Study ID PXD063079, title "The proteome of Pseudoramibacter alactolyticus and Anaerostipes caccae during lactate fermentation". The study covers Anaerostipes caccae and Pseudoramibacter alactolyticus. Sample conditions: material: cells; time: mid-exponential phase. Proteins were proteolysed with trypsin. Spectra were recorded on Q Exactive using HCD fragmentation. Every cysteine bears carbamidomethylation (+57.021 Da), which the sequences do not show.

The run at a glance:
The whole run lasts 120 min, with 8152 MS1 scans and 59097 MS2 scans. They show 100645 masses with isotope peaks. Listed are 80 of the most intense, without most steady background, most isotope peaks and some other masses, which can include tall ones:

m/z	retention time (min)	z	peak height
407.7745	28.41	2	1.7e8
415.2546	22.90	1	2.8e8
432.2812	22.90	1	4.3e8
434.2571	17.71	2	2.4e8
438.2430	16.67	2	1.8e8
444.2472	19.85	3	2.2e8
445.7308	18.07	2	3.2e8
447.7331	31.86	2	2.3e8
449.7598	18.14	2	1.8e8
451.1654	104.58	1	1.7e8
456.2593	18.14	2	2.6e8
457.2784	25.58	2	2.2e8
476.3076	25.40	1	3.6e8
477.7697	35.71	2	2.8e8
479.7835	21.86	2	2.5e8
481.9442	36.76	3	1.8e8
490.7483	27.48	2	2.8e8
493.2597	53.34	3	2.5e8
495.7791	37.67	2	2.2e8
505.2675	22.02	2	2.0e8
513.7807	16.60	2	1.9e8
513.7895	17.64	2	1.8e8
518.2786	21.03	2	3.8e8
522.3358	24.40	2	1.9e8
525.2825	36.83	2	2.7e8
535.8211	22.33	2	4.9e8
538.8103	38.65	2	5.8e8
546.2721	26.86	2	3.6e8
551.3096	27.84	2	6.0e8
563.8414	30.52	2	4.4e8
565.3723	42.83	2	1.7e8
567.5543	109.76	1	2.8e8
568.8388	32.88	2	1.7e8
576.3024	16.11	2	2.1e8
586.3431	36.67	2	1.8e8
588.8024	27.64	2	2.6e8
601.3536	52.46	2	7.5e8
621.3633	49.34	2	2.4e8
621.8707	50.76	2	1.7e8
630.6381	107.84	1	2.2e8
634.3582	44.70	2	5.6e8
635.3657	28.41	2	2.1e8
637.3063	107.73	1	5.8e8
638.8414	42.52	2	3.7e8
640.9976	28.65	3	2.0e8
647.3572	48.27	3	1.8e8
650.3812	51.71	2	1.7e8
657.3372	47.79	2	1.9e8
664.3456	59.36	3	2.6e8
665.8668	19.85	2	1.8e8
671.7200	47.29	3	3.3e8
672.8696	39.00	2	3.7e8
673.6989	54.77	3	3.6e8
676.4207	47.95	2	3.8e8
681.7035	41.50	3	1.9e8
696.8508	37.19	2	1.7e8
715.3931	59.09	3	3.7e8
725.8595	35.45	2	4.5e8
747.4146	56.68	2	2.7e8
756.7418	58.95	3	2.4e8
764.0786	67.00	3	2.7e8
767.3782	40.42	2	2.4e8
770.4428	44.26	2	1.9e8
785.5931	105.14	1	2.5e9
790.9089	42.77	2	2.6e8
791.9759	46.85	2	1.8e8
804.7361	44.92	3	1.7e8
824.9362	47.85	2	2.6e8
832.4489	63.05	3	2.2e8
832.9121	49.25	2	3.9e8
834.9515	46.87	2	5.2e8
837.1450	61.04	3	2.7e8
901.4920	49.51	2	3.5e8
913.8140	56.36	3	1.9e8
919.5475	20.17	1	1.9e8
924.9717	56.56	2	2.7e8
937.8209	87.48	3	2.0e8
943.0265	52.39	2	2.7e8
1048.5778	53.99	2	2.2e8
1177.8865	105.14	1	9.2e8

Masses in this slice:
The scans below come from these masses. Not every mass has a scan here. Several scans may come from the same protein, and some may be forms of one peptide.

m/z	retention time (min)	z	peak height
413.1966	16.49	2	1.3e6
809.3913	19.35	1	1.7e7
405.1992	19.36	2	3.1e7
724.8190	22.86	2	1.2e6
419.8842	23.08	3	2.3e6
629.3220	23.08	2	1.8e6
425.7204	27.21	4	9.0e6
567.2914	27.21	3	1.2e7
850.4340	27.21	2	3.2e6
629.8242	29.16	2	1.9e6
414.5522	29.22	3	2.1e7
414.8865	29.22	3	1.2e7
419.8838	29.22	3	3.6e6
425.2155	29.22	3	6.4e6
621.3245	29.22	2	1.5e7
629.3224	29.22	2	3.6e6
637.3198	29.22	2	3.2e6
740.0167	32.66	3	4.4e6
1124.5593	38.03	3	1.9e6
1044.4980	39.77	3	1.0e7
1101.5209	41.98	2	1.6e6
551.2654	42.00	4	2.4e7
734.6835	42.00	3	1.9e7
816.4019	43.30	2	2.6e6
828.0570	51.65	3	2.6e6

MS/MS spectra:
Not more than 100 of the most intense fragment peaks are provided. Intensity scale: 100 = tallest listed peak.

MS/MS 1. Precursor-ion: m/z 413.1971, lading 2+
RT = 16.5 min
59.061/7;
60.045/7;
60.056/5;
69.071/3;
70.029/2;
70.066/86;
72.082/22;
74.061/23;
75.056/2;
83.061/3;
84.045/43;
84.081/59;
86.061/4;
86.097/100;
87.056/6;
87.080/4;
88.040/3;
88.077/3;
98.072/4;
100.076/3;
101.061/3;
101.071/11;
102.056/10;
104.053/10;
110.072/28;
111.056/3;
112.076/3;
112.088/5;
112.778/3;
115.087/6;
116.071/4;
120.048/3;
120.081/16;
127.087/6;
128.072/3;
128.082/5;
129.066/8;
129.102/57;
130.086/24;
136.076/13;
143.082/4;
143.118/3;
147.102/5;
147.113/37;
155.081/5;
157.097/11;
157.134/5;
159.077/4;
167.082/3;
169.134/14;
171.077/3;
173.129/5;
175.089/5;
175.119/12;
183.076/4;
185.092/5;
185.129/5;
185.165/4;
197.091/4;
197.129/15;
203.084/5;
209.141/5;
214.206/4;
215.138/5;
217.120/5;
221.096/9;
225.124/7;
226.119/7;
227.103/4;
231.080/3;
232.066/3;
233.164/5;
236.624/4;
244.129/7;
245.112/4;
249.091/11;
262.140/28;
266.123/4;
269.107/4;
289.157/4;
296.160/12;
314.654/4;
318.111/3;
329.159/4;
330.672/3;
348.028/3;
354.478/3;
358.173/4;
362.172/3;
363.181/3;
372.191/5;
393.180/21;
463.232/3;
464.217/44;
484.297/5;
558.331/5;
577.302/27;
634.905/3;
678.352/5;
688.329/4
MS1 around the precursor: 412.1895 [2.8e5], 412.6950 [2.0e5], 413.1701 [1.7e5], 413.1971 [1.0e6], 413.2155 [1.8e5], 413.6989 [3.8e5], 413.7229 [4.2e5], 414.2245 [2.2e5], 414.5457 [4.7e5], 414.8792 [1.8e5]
Peptide: M[Oxidation]TLAMDK
P(correct): 0.99
Protein: Glycolate oxidase, subunit GlcD (ANACAC_01353, B0MCR1, Anaerostipes caccae)
Peaks accounted for:
ion	m/z
y1	147.113
y2	262.140
y3	393.180
y4	464.217
y5	577.302
y5^2+	289.157
y6	678.352
b2	249.091
b3	362.172
y1-H2O	129.102
y1-NH3	130.086
y2-H2O	244.129
y2-NH3	245.112
y6-H2O^2+	330.672
b2-CH4SO	185.092
b2-H2O	231.080
a1	120.048
a2	221.096
int. AMD	318.111
Imm-T	74.061
Imm-K-NH3	84.081
Imm-L/I	86.097
Imm-D	88.040
Imm-M	104.053

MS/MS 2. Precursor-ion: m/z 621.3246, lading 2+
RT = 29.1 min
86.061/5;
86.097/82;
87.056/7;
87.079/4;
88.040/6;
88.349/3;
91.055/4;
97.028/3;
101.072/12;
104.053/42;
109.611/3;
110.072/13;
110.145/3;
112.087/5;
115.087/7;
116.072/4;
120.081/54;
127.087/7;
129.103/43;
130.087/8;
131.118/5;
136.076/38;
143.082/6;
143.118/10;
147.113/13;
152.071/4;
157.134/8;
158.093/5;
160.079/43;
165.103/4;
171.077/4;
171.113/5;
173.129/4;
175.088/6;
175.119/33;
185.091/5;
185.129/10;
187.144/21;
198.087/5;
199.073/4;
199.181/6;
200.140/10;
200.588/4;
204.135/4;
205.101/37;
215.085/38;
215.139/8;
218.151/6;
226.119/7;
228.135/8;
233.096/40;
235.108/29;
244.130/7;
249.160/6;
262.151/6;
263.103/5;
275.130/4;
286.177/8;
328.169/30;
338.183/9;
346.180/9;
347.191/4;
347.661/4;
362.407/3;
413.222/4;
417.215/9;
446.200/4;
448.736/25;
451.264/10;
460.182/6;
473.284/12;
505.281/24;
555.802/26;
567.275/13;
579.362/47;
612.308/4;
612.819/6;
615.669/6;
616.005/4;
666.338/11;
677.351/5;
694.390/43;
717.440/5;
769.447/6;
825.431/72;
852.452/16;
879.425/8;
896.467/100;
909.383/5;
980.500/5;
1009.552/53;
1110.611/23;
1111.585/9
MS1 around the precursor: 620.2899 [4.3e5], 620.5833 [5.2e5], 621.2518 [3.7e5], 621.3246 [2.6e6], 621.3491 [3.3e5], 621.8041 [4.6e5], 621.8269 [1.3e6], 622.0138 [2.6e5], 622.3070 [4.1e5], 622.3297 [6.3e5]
Peptide: MTLAMDKIYR
P(correct): 0.99
Protein: Glycolate oxidase, subunit GlcD (ANACAC_01353, B0MCR1, Anaerostipes caccae)
Peaks accounted for:
ion	m/z
y1	175.119
y2	338.183
y3	451.264
y4	579.362
y5	694.390
y6	825.431
y6^2+	413.222
y7	896.467
y7^2+	448.736
y8	1009.552
y8^2+	505.281
y9^2+	555.802
b2	233.096
b3	346.180
b4	417.215
y1-NH3	158.093
b2-H2O	215.085
b3-H2O	328.169
a2	205.101
int. LA-CO	157.134
int. LA	185.129
int. TL-CO	187.144
int. TL	215.139
int. DK	244.130
int. TLA	286.177
Imm-L/I	86.097
Imm-D	88.040
Imm-M	104.053
Imm-R-NH3	112.087
Imm-Y	136.076

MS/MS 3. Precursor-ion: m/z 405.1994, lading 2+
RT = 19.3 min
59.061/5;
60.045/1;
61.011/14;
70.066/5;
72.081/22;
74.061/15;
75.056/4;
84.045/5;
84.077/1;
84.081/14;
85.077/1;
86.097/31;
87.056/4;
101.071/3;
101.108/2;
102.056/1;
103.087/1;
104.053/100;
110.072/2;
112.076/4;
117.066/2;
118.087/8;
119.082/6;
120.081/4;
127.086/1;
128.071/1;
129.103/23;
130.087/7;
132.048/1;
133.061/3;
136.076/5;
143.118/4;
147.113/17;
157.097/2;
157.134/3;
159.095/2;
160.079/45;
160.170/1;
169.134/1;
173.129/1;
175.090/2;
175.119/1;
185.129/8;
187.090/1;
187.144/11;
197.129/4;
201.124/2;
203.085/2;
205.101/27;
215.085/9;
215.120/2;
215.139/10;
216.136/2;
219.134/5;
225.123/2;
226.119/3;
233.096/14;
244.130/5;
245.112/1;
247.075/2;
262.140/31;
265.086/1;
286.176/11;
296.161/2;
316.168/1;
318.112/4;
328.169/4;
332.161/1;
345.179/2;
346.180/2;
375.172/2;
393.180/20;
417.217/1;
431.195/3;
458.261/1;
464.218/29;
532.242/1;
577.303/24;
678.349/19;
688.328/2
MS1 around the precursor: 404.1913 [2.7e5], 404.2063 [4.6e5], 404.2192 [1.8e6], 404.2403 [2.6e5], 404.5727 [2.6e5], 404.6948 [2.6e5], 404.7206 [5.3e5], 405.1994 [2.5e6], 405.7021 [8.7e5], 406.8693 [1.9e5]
Compared with scan 1, the neutral mass is about 16.00 Da lighter. Shared peaks include scan 1's y1, y2, y3, y4, y5 and y6. Moved by the same mass: scan 1's b2 to 233.096, b3 to 346.180.
Peptide: MTLAMDK
P(correct): 0.99
Protein: Glycolate oxidase, subunit GlcD (ANACAC_01353, B0MCR1, Anaerostipes caccae)
Peaks accounted for:
ion	m/z
y1	147.113
y2	262.140
y3	393.180
y4	464.218
y5	577.303
y6	678.349
b2	233.096
b3	346.180
b4	417.217
y1-H2O	129.103
y1-NH3	130.087
y2-H2O	244.130
y2-NH3	245.112
y3-H2O	375.172
b2-H2O	215.085
b3-H2O	328.169
a2	205.101
int. LA-CO	157.134
int. AM-CO	175.090
int. LA	185.129
int. TL-CO	187.144
int. TL-H2O	197.129
int. AM	203.085
int. TL	215.139
int. MD	247.075
int. TLA	286.176
int. LAM	316.168
int. AMD	318.112
int. LAMD	431.195
Imm-T	74.061
Imm-K-NH3	84.081
Imm-L/I	86.097
Imm-K	101.108
Imm-M	104.053

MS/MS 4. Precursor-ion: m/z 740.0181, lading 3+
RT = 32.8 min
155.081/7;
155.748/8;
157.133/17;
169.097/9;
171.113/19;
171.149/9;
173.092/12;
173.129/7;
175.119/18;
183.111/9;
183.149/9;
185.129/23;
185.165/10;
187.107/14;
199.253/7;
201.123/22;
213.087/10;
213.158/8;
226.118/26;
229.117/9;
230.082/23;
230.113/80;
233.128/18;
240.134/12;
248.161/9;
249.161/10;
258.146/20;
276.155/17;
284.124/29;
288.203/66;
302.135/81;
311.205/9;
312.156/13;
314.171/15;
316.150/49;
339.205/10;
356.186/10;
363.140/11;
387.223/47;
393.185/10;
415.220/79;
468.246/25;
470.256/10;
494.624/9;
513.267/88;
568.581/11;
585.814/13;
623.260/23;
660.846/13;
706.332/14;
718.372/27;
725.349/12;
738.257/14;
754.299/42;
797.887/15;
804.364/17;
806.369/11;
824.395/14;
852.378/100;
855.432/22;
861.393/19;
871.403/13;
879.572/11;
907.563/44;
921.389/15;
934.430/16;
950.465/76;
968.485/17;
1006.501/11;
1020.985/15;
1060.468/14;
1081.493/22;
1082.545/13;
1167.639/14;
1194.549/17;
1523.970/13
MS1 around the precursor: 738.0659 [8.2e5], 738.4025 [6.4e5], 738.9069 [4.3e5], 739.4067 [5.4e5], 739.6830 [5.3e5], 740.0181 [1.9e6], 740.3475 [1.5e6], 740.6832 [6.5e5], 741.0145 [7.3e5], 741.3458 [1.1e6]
Peptide: ISEMVEYM[Oxidation]HNLHSEVDIR
P(correct): 0.50
Also possible: ISEM[Oxidation]VEYMHNLHSEVDIR (0.35)
Localization is not certain.
Protein: Glycolate oxidase, subunit GlcD (ANACAC_01353, B0MCR1, Anaerostipes caccae)
Peaks accounted for (best match):
ion	m/z
y1	175.119
y2	288.203
y6	718.372
y7	855.432
b2	201.123
b7	852.378
b2-H2O	183.111
b3-H2O	312.156
a2	173.129

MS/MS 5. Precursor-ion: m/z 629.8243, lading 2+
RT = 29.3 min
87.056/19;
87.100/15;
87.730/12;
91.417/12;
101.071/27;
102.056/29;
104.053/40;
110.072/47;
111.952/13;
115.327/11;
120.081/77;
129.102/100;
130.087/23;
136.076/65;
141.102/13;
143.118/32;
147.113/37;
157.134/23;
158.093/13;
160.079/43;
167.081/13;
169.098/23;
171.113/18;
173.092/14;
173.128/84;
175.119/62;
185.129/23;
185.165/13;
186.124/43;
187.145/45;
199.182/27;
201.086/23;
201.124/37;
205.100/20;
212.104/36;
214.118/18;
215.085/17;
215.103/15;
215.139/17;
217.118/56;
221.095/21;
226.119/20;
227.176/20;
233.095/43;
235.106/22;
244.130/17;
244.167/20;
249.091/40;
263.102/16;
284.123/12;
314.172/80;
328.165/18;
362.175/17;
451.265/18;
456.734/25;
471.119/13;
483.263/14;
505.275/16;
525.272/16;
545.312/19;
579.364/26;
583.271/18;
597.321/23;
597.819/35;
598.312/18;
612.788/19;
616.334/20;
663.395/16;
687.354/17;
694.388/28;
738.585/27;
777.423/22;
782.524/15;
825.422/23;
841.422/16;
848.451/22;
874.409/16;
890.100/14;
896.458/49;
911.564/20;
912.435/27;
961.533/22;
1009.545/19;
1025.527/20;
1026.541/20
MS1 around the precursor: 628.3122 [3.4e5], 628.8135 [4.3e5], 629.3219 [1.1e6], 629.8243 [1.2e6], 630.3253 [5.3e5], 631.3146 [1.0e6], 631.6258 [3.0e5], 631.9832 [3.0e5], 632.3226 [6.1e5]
Peptide: M[Oxidation]TLAMDKIYR via the M+1 peak
P(correct): 0.85
Also possible: MTLAM[Oxidation]DKIYR via the M+1 peak (0.10)
Localization is not certain.
Protein: Glycolate oxidase, subunit GlcD (ANACAC_01353, B0MCR1, Anaerostipes caccae)
Peaks accounted for (best match):
ion	m/z
y1	175.119
y3	451.265
y4	579.364
y5	694.388
y6	825.422
y7	896.458
y8	1009.545
y8^2+	505.275
b2	249.091
b3	362.175
y1-NH3	158.093
a2	221.095
prec-CH4SO^2+	597.321
Imm-M	104.053
Imm-Y	136.076
prec-CH4SO^2+ isotope	597.819

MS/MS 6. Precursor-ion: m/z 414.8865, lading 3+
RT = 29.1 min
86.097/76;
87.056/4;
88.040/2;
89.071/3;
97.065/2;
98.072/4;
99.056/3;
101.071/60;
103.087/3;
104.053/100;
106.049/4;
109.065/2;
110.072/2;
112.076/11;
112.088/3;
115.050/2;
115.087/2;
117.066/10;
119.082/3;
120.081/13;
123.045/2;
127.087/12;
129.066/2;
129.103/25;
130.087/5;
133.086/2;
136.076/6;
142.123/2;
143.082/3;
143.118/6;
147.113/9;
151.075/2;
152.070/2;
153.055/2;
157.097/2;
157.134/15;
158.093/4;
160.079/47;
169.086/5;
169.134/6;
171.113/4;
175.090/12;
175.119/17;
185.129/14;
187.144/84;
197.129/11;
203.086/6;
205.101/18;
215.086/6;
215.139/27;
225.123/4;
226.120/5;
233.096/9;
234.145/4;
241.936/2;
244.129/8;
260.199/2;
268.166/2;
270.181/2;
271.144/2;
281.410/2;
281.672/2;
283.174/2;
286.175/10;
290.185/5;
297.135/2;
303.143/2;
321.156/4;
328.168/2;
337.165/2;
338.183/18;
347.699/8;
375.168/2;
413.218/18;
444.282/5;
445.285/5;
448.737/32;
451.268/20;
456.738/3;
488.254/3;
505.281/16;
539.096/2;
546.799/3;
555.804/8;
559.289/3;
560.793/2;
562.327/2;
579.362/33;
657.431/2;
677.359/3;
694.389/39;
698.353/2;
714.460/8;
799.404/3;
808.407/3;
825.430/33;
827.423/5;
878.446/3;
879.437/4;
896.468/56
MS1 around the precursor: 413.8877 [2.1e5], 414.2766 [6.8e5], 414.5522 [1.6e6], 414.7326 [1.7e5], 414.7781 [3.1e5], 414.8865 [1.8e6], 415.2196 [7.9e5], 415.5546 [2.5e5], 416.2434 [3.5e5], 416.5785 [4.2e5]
Peptide: MTLAMDKIYR via the M+1 peak
P(correct): 0.99
Protein: Glycolate oxidase, subunit GlcD (ANACAC_01353, B0MCR1, Anaerostipes caccae)
Peaks accounted for:
ion	m/z
y1	175.119
y2	338.183
y3	451.268
y4	579.362
y4^2+	290.185
y5	694.389
y5^2+	347.699
y6	825.430
y6^2+	413.218
y7	896.468
y7^2+	448.737
y8^2+	505.281
y9^2+	555.804
b2	233.096
y1-NH3	158.093
y2-NH3	321.156
y4-NH3^2+	281.672
y5-NH3	677.359
y6-NH3	808.407
y7-NH3	879.437
y9-H2O^2+	546.799
b2-H2O	215.086
b3-H2O	328.168
a2	205.101
int. LA-CO	157.134
int. AM-CO	175.090
int. LA	185.129
int. TL-CO	187.144
int. TL-H2O	197.129
int. AM	203.086
int. TL	215.139
int. DK	244.129
int. TLA-H2O	268.166
int. TLA	286.175
int. MDK	375.168
int. MDKI	488.254
Imm-L/I	86.097
Imm-D	88.040
Imm-M	104.053
Imm-R-NH3	112.088
Imm-Y	136.076

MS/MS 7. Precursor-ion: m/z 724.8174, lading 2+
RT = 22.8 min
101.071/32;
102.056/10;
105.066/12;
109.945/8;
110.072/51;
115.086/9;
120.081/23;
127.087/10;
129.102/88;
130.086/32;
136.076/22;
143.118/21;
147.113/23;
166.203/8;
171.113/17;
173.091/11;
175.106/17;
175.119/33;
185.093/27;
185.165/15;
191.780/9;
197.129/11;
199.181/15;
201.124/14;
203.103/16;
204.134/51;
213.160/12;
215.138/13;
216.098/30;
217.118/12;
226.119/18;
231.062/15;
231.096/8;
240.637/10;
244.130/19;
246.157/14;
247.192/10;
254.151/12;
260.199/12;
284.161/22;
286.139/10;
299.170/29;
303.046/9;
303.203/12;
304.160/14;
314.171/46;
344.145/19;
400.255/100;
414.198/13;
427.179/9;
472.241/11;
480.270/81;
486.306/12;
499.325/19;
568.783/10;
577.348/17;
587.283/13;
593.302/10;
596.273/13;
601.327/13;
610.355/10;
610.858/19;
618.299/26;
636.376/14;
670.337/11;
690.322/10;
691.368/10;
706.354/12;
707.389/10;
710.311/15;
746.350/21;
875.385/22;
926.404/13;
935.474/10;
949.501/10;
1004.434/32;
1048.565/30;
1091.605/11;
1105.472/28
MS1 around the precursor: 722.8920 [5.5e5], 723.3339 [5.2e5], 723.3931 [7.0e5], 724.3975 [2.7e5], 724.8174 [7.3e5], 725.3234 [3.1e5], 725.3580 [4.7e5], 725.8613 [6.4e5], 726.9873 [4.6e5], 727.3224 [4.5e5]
Peptide: DDLTEEQWQER
P(correct): 0.90
Protein: Glycolate oxidase, subunit GlcD (ANACAC_01353, B0MCR1, Anaerostipes caccae)
Peaks accounted for:
ion	m/z
y1	175.119
y2	304.160
y4	618.299
y5	746.350
y6	875.385
y7	1004.434
y8	1105.472
b2	231.062
b3	344.145
b4-H2O	427.179
Imm-Q	101.071
Imm-E	102.056

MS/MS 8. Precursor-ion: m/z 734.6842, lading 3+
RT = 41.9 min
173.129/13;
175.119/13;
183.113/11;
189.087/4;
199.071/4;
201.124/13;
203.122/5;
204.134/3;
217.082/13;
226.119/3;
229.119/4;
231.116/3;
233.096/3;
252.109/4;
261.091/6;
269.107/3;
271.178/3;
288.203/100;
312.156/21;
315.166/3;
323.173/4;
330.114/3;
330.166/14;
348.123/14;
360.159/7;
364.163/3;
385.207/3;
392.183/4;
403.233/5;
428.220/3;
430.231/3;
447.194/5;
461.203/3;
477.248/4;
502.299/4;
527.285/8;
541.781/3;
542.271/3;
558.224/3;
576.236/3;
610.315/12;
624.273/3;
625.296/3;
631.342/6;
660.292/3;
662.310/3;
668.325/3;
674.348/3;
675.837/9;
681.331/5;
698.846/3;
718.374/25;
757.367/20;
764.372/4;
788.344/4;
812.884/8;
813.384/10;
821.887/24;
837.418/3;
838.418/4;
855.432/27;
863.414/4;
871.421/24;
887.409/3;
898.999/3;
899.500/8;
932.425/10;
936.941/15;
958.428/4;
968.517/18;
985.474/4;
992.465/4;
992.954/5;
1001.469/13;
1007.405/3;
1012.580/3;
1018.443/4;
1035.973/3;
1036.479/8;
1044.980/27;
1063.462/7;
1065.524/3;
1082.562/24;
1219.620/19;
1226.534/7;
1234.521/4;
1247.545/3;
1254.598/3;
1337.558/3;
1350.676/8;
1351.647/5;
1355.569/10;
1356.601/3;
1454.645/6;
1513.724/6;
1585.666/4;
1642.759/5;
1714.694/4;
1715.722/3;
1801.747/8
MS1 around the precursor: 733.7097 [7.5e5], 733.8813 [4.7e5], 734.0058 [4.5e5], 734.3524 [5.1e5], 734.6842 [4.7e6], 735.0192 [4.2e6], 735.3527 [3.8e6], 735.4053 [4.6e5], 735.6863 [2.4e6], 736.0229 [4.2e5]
Peptide: ISEMVEYMHNLHSEVDIR
P(correct): 0.99
Protein: Glycolate oxidase, subunit GlcD (ANACAC_01353, B0MCR1, Anaerostipes caccae)
Peaks accounted for:
ion	m/z
y1	175.119
y2	288.203
y3	403.233
y4	502.299
y5	631.342
y6	718.374
y7	855.432
y7^2+	428.220
y8	968.517
y9	1082.562
y9^2+	541.781
y10	1219.620
y10^2+	610.315
y11^2+	675.837
y12	1513.724
y12^2+	757.367
y13	1642.759
y13^2+	821.887
y14^2+	871.421
y15^2+	936.941
y16^2+	1001.469
y17^2+	1044.980
b2	201.124
b3	330.166
b4	461.203
b10	1234.521
y2-NH3	271.178
y7-H2O	837.418
y9-NH3	1065.524
y13-H2O^2+	812.884
y16-H2O^2+	992.465
y16-NH3^2+	992.954
y17-H2O^2+	1035.973
b2-H2O	183.113
b3-H2O	312.156
a2	173.129
int. SE-CO	189.087
int. SE-H2O	199.071
int. MV-CO	203.122
int. SE	217.082
int. VE	229.119
int. MV	231.116
int. EM-CO	233.096
int. HN	252.109
int. EM	261.091
int. MH	269.107
int. SEM-H2O	330.114
int. SEM	348.123
int. EMV	360.159
int. VEY	392.183
int. SEMV	447.194
y13-H2O^2+ isotope	813.384

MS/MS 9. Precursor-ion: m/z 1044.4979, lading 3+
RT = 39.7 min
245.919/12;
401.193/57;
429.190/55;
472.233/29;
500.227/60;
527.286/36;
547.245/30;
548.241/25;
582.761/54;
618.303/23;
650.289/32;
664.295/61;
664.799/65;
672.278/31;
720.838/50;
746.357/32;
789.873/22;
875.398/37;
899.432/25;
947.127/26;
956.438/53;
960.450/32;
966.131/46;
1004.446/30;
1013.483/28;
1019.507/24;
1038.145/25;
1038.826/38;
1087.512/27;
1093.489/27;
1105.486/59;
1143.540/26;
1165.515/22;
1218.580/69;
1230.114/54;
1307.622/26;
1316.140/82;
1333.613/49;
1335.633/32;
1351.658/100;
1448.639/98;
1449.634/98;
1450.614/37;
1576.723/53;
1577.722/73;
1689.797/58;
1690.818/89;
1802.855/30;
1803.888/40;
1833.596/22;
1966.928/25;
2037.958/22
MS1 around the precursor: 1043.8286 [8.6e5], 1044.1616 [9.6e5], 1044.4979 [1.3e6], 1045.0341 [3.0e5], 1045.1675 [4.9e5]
Peptide: SFGHAGDGNLHAYILKDDLTEEQWQER via the M+2 peak
P(correct): 0.99
Protein: Glycolate oxidase, subunit GlcD (ANACAC_01353, B0MCR1, Anaerostipes caccae)
Peaks accounted for:
ion	m/z
y4	618.303
y5	746.357
y6	875.398
y7	1004.446
y8	1105.486
y9	1218.580
y10	1333.613
y11	1448.639
y12	1576.723
y13	1689.797
y17^2+	1087.512
b4	429.190
b5	500.227
b7	672.278
b10	956.438
b11	1093.489
b11^2+	547.245
b12^2+	582.761
b13^2+	664.295
b14^2+	720.838
a4	401.193
a5	472.233
prec-NH3^3+	1038.145
b13^2+ isotope	664.799
y11 isotope	1449.634
y12 isotope	1577.722

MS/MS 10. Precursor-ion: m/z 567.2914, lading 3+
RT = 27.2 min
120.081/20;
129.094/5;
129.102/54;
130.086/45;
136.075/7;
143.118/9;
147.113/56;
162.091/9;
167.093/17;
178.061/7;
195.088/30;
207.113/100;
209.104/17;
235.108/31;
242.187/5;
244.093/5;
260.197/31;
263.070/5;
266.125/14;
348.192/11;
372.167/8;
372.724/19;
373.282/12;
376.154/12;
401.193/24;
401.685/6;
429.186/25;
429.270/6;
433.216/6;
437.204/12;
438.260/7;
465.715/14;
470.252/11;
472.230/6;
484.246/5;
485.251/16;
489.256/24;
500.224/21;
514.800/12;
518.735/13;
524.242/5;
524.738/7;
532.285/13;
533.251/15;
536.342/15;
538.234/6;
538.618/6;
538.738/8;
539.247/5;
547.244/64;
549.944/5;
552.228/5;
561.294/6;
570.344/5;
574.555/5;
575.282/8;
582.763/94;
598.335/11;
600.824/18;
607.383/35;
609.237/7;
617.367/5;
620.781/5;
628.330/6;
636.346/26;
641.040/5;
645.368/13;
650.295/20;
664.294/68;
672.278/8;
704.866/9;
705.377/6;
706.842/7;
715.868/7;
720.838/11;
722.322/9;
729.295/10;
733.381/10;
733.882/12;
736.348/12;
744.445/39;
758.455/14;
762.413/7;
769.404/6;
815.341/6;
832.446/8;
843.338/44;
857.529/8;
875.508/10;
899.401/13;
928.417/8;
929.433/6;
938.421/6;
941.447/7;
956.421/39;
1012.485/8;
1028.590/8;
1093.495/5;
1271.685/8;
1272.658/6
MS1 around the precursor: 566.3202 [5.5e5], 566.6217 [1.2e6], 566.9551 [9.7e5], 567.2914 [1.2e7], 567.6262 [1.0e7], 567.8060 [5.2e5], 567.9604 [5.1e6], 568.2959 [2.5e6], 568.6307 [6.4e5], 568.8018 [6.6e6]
Peptide: SFGHAGDGNLHAYILK
P(correct): 0.99
Protein: Glycolate oxidase, subunit GlcD (ANACAC_01353, B0MCR1, Anaerostipes caccae)
Peaks accounted for:
ion	m/z
y1	147.113
y2	260.197
y3	373.282
y4	536.342
y5	607.383
y6	744.445
y6^2+	372.724
y7	857.529
y7^2+	429.270
y9	1028.590
y9^2+	514.800
y11^2+	600.824
y12	1271.685
y12^2+	636.346
y13^2+	704.866
y13^3+	470.252
y14^2+	733.381
y14^3+	489.256
b2	235.108
b4	429.186
b5	500.224
b7	672.278
b8	729.295
b9	843.338
b10	956.421
b11	1093.495
b11^2+	547.244
b12^2+	582.763
b13^2+	664.294
b14^2+	720.838
y1-H2O	129.102
y1-NH3	130.086
y2-H2O	242.187
b10-H2O	938.421
b11-H2O^2+	538.234
b11-NH3^2+	538.738
a2	207.113
a4	401.193
a5	472.230
a9	815.341
prec-H2O^3+	561.294
int. GH-CO	167.093
int. GH	195.088
int. HA	209.104
int. AGD	244.093
int. GHA	266.125
int. AYI	348.192
int. HAY	372.167
int. LHAY	485.251
Imm-F	120.081
Imm-Y	136.075
y14^2+ isotope	733.882

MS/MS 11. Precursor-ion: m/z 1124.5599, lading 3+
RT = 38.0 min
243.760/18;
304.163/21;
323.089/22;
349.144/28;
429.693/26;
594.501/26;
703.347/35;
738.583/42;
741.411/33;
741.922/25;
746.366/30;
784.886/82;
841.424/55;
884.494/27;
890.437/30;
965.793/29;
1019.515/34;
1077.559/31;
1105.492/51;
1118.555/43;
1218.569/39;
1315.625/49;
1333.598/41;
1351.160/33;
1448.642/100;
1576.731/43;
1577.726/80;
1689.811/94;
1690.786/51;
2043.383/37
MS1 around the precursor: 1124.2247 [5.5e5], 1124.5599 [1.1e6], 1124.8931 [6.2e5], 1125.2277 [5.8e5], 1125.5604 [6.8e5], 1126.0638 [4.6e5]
Peptide: IKSFGHAGDGNLHAYILKDDLTEEQWQER via the M+1 peak
P(correct): 0.90
Protein: Glycolate oxidase, subunit GlcD (ANACAC_01353, B0MCR1, Anaerostipes caccae)
Peaks accounted for:
ion	m/z
y2	304.163
y5	746.366
y8	1105.492
y9	1218.569
y10	1333.598
y11	1448.642
y12	1576.731
y13	1689.811
y22^2+	1315.625
y23^2+	1351.160
b7	741.411
b14^2+	703.347
b15^2+	784.886
b16^2+	841.424
b19^2+	1019.515
y6-NH3^2+	429.693
prec-NH3^3+	1118.555
y12 isotope	1577.726

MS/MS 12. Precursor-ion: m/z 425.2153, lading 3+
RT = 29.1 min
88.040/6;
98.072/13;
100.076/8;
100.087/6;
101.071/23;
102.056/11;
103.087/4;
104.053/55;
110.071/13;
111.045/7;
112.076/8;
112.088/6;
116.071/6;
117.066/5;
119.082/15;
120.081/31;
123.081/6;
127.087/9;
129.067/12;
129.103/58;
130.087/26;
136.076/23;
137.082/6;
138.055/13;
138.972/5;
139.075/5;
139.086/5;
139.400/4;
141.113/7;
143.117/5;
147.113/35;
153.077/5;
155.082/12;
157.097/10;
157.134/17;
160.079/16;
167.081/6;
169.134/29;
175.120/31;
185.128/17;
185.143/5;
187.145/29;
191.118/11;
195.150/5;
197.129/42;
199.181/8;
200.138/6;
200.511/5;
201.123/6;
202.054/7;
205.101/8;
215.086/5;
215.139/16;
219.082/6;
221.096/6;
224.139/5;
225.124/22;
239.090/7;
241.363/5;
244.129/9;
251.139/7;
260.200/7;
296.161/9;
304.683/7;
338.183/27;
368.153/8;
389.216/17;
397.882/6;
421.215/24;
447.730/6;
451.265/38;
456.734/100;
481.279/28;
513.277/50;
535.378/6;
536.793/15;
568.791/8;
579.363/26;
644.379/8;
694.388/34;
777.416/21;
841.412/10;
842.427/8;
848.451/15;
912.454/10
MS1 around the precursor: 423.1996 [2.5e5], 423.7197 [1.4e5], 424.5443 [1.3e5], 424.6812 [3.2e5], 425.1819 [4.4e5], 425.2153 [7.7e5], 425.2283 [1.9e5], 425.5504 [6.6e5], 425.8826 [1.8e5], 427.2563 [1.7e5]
Compared with scan 2, this peptide measures about 31.99 Da heavier. The peaks in common include that scan's y1, y2, y3, y4 and y5.
Peptide: M[Oxidation]TLAM[Oxidation]DKIYR
P(correct): 0.99
Protein: Glycolate oxidase, subunit GlcD (ANACAC_01353, B0MCR1, Anaerostipes caccae)
Peaks accounted for:
ion	m/z
y1	175.120
y2	338.183
y3	451.265
y4	579.363
y5	694.388
y6	841.412
y6^2+	421.215
y7	912.454
y7^2+	456.734
y8^2+	513.277
y6-CH4SO^2+	389.216
y7-H2O^2+	447.730
y8-CH4SO^2+	481.279
a2	221.096
Imm-D	88.040
Imm-M	104.053
Imm-R-NH3	112.088
Imm-Y	136.076

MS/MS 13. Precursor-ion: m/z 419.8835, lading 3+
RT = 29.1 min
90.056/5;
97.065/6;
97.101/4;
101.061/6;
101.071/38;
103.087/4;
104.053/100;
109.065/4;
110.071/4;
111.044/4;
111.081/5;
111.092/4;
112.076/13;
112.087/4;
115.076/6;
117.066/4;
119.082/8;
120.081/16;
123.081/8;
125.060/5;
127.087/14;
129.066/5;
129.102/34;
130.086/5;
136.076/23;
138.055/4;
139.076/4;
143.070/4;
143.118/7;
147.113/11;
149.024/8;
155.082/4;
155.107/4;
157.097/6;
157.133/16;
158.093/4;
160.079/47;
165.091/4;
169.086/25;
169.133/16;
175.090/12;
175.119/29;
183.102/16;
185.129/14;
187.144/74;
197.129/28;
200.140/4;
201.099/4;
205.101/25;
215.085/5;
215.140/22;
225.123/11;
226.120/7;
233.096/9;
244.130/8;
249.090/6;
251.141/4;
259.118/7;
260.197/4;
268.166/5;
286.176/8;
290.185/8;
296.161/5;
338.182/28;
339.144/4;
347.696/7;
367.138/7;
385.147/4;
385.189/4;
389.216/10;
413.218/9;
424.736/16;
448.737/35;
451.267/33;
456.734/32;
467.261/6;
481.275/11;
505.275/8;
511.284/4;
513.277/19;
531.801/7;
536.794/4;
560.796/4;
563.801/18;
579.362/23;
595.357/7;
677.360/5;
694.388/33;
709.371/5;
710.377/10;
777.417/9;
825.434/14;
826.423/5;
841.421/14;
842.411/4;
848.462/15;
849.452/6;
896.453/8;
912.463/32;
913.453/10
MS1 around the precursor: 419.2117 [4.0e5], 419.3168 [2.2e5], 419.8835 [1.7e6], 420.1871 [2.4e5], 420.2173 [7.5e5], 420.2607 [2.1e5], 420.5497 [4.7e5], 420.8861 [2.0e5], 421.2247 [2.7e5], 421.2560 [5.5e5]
Relative to scan 12, the neutral mass is about 16.00 Da lighter. Shared peaks include that scan's y2, y3, y4, y5, y6, y7, y7^2+ and y8^2+.
Peptide: MTLAM[Oxidation]DKIYR
P(correct): 0.99
Protein: Glycolate oxidase, subunit GlcD (ANACAC_01353, B0MCR1, Anaerostipes caccae)
Peaks accounted for:
ion	m/z
y1	175.119
y2	338.182
y3	451.267
y4	579.362
y4^2+	290.185
y5	694.388
y5^2+	347.696
y6	841.421
y7	912.463
y7^2+	456.734
y8^2+	513.277
y9^2+	563.801
b2	233.096
y1-NH3	158.093
y5-NH3	677.360
y7-CH4SO	848.462
y7-CH4SO^2+	424.736
y8-CH4SO^2+	481.275
y9-CH4SO^2+	531.801
b2-H2O	215.085
a2	205.101
int. TLA-H2O	268.166
int. TLA	286.176
Imm-M	104.053
Imm-R-NH3	112.087
Imm-Y	136.076

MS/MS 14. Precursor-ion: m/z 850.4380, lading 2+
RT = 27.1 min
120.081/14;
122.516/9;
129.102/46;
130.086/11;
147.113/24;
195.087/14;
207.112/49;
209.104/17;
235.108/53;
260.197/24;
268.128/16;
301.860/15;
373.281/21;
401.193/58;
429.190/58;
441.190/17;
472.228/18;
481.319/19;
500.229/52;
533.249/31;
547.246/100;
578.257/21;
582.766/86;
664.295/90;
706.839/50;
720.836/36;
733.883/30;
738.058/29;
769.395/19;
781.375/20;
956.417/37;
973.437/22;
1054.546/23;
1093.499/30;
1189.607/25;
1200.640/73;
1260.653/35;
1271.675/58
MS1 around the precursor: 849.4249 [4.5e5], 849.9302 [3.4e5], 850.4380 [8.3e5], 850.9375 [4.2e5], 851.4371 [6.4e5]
Same neutral mass as scan 10, at another charge and at about the same time. The peaks in common include that scan's b11^2+, b12^2+, b13^2+, b14^2+, y1, y2, y3 and y12.
Peptide: SFGHAGDGNLHAYILK
P(correct): 0.90
Protein: Glycolate oxidase, subunit GlcD (ANACAC_01353, B0MCR1, Anaerostipes caccae)
Peaks accounted for:
ion	m/z
y1	147.113
y2	260.197
y3	373.281
y11	1200.640
y12	1271.675
b2	235.108
b4	429.190
b5	500.229
b10	956.417
b11^2+	547.246
b12^2+	582.766
b13^2+	664.295
b14^2+	720.836
y1-H2O	129.102
y1-NH3	130.086
a2	207.112
a4	401.193
a5	472.228
int. GH	195.087
int. HA	209.104
Imm-F	120.081

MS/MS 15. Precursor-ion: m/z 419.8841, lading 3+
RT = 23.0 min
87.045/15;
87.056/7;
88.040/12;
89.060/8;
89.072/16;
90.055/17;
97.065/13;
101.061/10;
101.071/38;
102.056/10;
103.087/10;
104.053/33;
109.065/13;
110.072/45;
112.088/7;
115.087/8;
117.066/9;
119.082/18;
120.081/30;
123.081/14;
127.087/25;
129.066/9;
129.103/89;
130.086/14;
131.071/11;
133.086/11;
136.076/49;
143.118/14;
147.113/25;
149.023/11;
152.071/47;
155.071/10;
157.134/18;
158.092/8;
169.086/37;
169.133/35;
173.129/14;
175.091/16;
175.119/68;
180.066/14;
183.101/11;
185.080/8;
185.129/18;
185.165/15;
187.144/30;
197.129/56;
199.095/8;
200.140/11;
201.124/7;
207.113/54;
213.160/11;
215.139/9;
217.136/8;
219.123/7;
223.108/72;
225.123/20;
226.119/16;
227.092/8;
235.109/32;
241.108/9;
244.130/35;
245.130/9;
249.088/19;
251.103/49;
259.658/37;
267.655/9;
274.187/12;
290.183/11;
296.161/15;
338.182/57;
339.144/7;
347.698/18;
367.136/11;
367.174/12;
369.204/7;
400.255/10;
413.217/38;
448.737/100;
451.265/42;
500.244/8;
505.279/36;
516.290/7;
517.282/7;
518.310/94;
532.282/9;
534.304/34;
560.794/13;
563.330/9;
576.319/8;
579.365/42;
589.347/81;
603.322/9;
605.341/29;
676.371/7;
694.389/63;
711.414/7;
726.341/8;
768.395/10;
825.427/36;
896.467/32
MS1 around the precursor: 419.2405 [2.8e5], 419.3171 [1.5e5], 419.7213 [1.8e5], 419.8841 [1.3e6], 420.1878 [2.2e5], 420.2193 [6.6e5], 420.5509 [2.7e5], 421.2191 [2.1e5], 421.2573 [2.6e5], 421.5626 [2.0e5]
Same precursor as scan 13, but 6 min earlier. A modification may sit on another residue here, which would move the fragments between the two sites. Shared peaks include scan 13's y1, y2, y3, y4, y4^2+, y5 and y5^2+.
Peptide: M[Oxidation]TLAMDKIYR
P(correct): 0.99
Protein: Glycolate oxidase, subunit GlcD (ANACAC_01353, B0MCR1, Anaerostipes caccae)
Peaks accounted for:
ion	m/z
y1	175.119
y2	338.182
y3	451.265
y4	579.365
y4^2+	290.183
y5	694.389
y5^2+	347.698
y6	825.427
y6^2+	413.217
y7	896.467
y7^2+	448.737
y8^2+	505.279
b2	249.088
y1-NH3	158.092
Imm-D	88.040
Imm-M	104.053
Imm-R-NH3	112.088
Imm-Y	136.076

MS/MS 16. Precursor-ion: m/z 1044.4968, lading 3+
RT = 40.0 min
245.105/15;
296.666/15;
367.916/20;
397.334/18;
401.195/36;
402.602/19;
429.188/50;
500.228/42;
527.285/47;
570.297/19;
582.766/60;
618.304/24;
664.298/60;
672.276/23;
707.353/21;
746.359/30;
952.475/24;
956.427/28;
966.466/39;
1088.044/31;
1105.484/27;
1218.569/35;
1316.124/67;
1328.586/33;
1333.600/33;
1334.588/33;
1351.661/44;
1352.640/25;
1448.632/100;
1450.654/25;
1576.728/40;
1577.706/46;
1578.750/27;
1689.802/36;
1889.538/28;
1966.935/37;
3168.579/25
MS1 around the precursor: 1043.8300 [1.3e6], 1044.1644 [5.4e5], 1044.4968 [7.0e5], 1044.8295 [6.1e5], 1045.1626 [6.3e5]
Peptide: SFGHAGDGNLHAYILKDDLTEEQWQER via the M+2 peak
P(correct): 0.98
Protein: Glycolate oxidase, subunit GlcD (ANACAC_01353, B0MCR1, Anaerostipes caccae)
Peaks accounted for:
ion	m/z
y4	618.304
y5	746.359
y8	1105.484
y9	1218.569
y10	1333.600
y11	1448.632
y12	1576.728
y13	1689.802
b4	429.188
b5	500.228
b7	672.276
b10	956.427
b12^2+	582.766
b13^2+	664.298
a4	401.195

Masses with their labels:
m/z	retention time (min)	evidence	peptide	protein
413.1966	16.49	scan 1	M[Oxidation]TLAMDK	Glycolate oxidase, subunit GlcD (B0MCR1)
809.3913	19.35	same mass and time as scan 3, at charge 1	MTLAMDK	Glycolate oxidase, subunit GlcD (B0MCR1)
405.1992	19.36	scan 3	MTLAMDK	Glycolate oxidase, subunit GlcD (B0MCR1)
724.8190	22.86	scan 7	DDLTEEQWQER	Glycolate oxidase, subunit GlcD (B0MCR1)
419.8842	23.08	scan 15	M[Oxidation]TLAMDKIYR	Glycolate oxidase, subunit GlcD (B0MCR1)
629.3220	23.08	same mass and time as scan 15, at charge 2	M[Oxidation]TLAMDKIYR	Glycolate oxidase, subunit GlcD (B0MCR1)
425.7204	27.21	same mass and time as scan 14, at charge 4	SFGHAGDGNLHAYILK	Glycolate oxidase, subunit GlcD (B0MCR1)
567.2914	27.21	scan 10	SFGHAGDGNLHAYILK	Glycolate oxidase, subunit GlcD (B0MCR1)
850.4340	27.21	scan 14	SFGHAGDGNLHAYILK	Glycolate oxidase, subunit GlcD (B0MCR1)
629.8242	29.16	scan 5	M[Oxidation]TLAMDKIYR via the M+1 peak (site uncertain)	Glycolate oxidase, subunit GlcD (B0MCR1)
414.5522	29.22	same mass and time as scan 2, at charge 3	MTLAMDKIYR	Glycolate oxidase, subunit GlcD (B0MCR1)
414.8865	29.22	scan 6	MTLAMDKIYR via the M+1 peak	Glycolate oxidase, subunit GlcD (B0MCR1)
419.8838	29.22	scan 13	MTLAM[Oxidation]DKIYR	Glycolate oxidase, subunit GlcD (B0MCR1)
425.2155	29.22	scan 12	M[Oxidation]TLAM[Oxidation]DKIYR	Glycolate oxidase, subunit GlcD (B0MCR1)
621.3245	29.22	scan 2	MTLAMDKIYR	Glycolate oxidase, subunit GlcD (B0MCR1)
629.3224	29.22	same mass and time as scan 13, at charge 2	MTLAM[Oxidation]DKIYR	Glycolate oxidase, subunit GlcD (B0MCR1)
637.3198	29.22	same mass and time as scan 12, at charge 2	M[Oxidation]TLAM[Oxidation]DKIYR	Glycolate oxidase, subunit GlcD (B0MCR1)
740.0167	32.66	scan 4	ISEMVEYM[Oxidation]HNLHSEVDIR (site uncertain)	Glycolate oxidase, subunit GlcD (B0MCR1)
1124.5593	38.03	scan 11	IKSFGHAGDGNLHAYILKDDLTEEQWQER via the M+1 peak	Glycolate oxidase, subunit GlcD (B0MCR1)
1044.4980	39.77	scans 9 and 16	SFGHAGDGNLHAYILKDDLTEEQWQER via the M+2 peak	Glycolate oxidase, subunit GlcD (B0MCR1)
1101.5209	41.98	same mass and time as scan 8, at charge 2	ISEMVEYMHNLHSEVDIR	Glycolate oxidase, subunit GlcD (B0MCR1)
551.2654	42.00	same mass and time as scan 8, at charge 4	ISEMVEYMHNLHSEVDIR	Glycolate oxidase, subunit GlcD (B0MCR1)
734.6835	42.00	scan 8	ISEMVEYMHNLHSEVDIR	Glycolate oxidase, subunit GlcD (B0MCR1)
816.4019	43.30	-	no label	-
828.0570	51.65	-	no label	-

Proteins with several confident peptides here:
- Scans 1, 2, 3, 4, 5, 6, 7, 8, 9, 10, 11, 12, 13, 14, 15 and 16: 7 peptides of Glycolate oxidase, subunit GlcD (ANACAC_01353, B0MCR1, Anaerostipes caccae). These scans cover residues 355-411 of its 467 residues.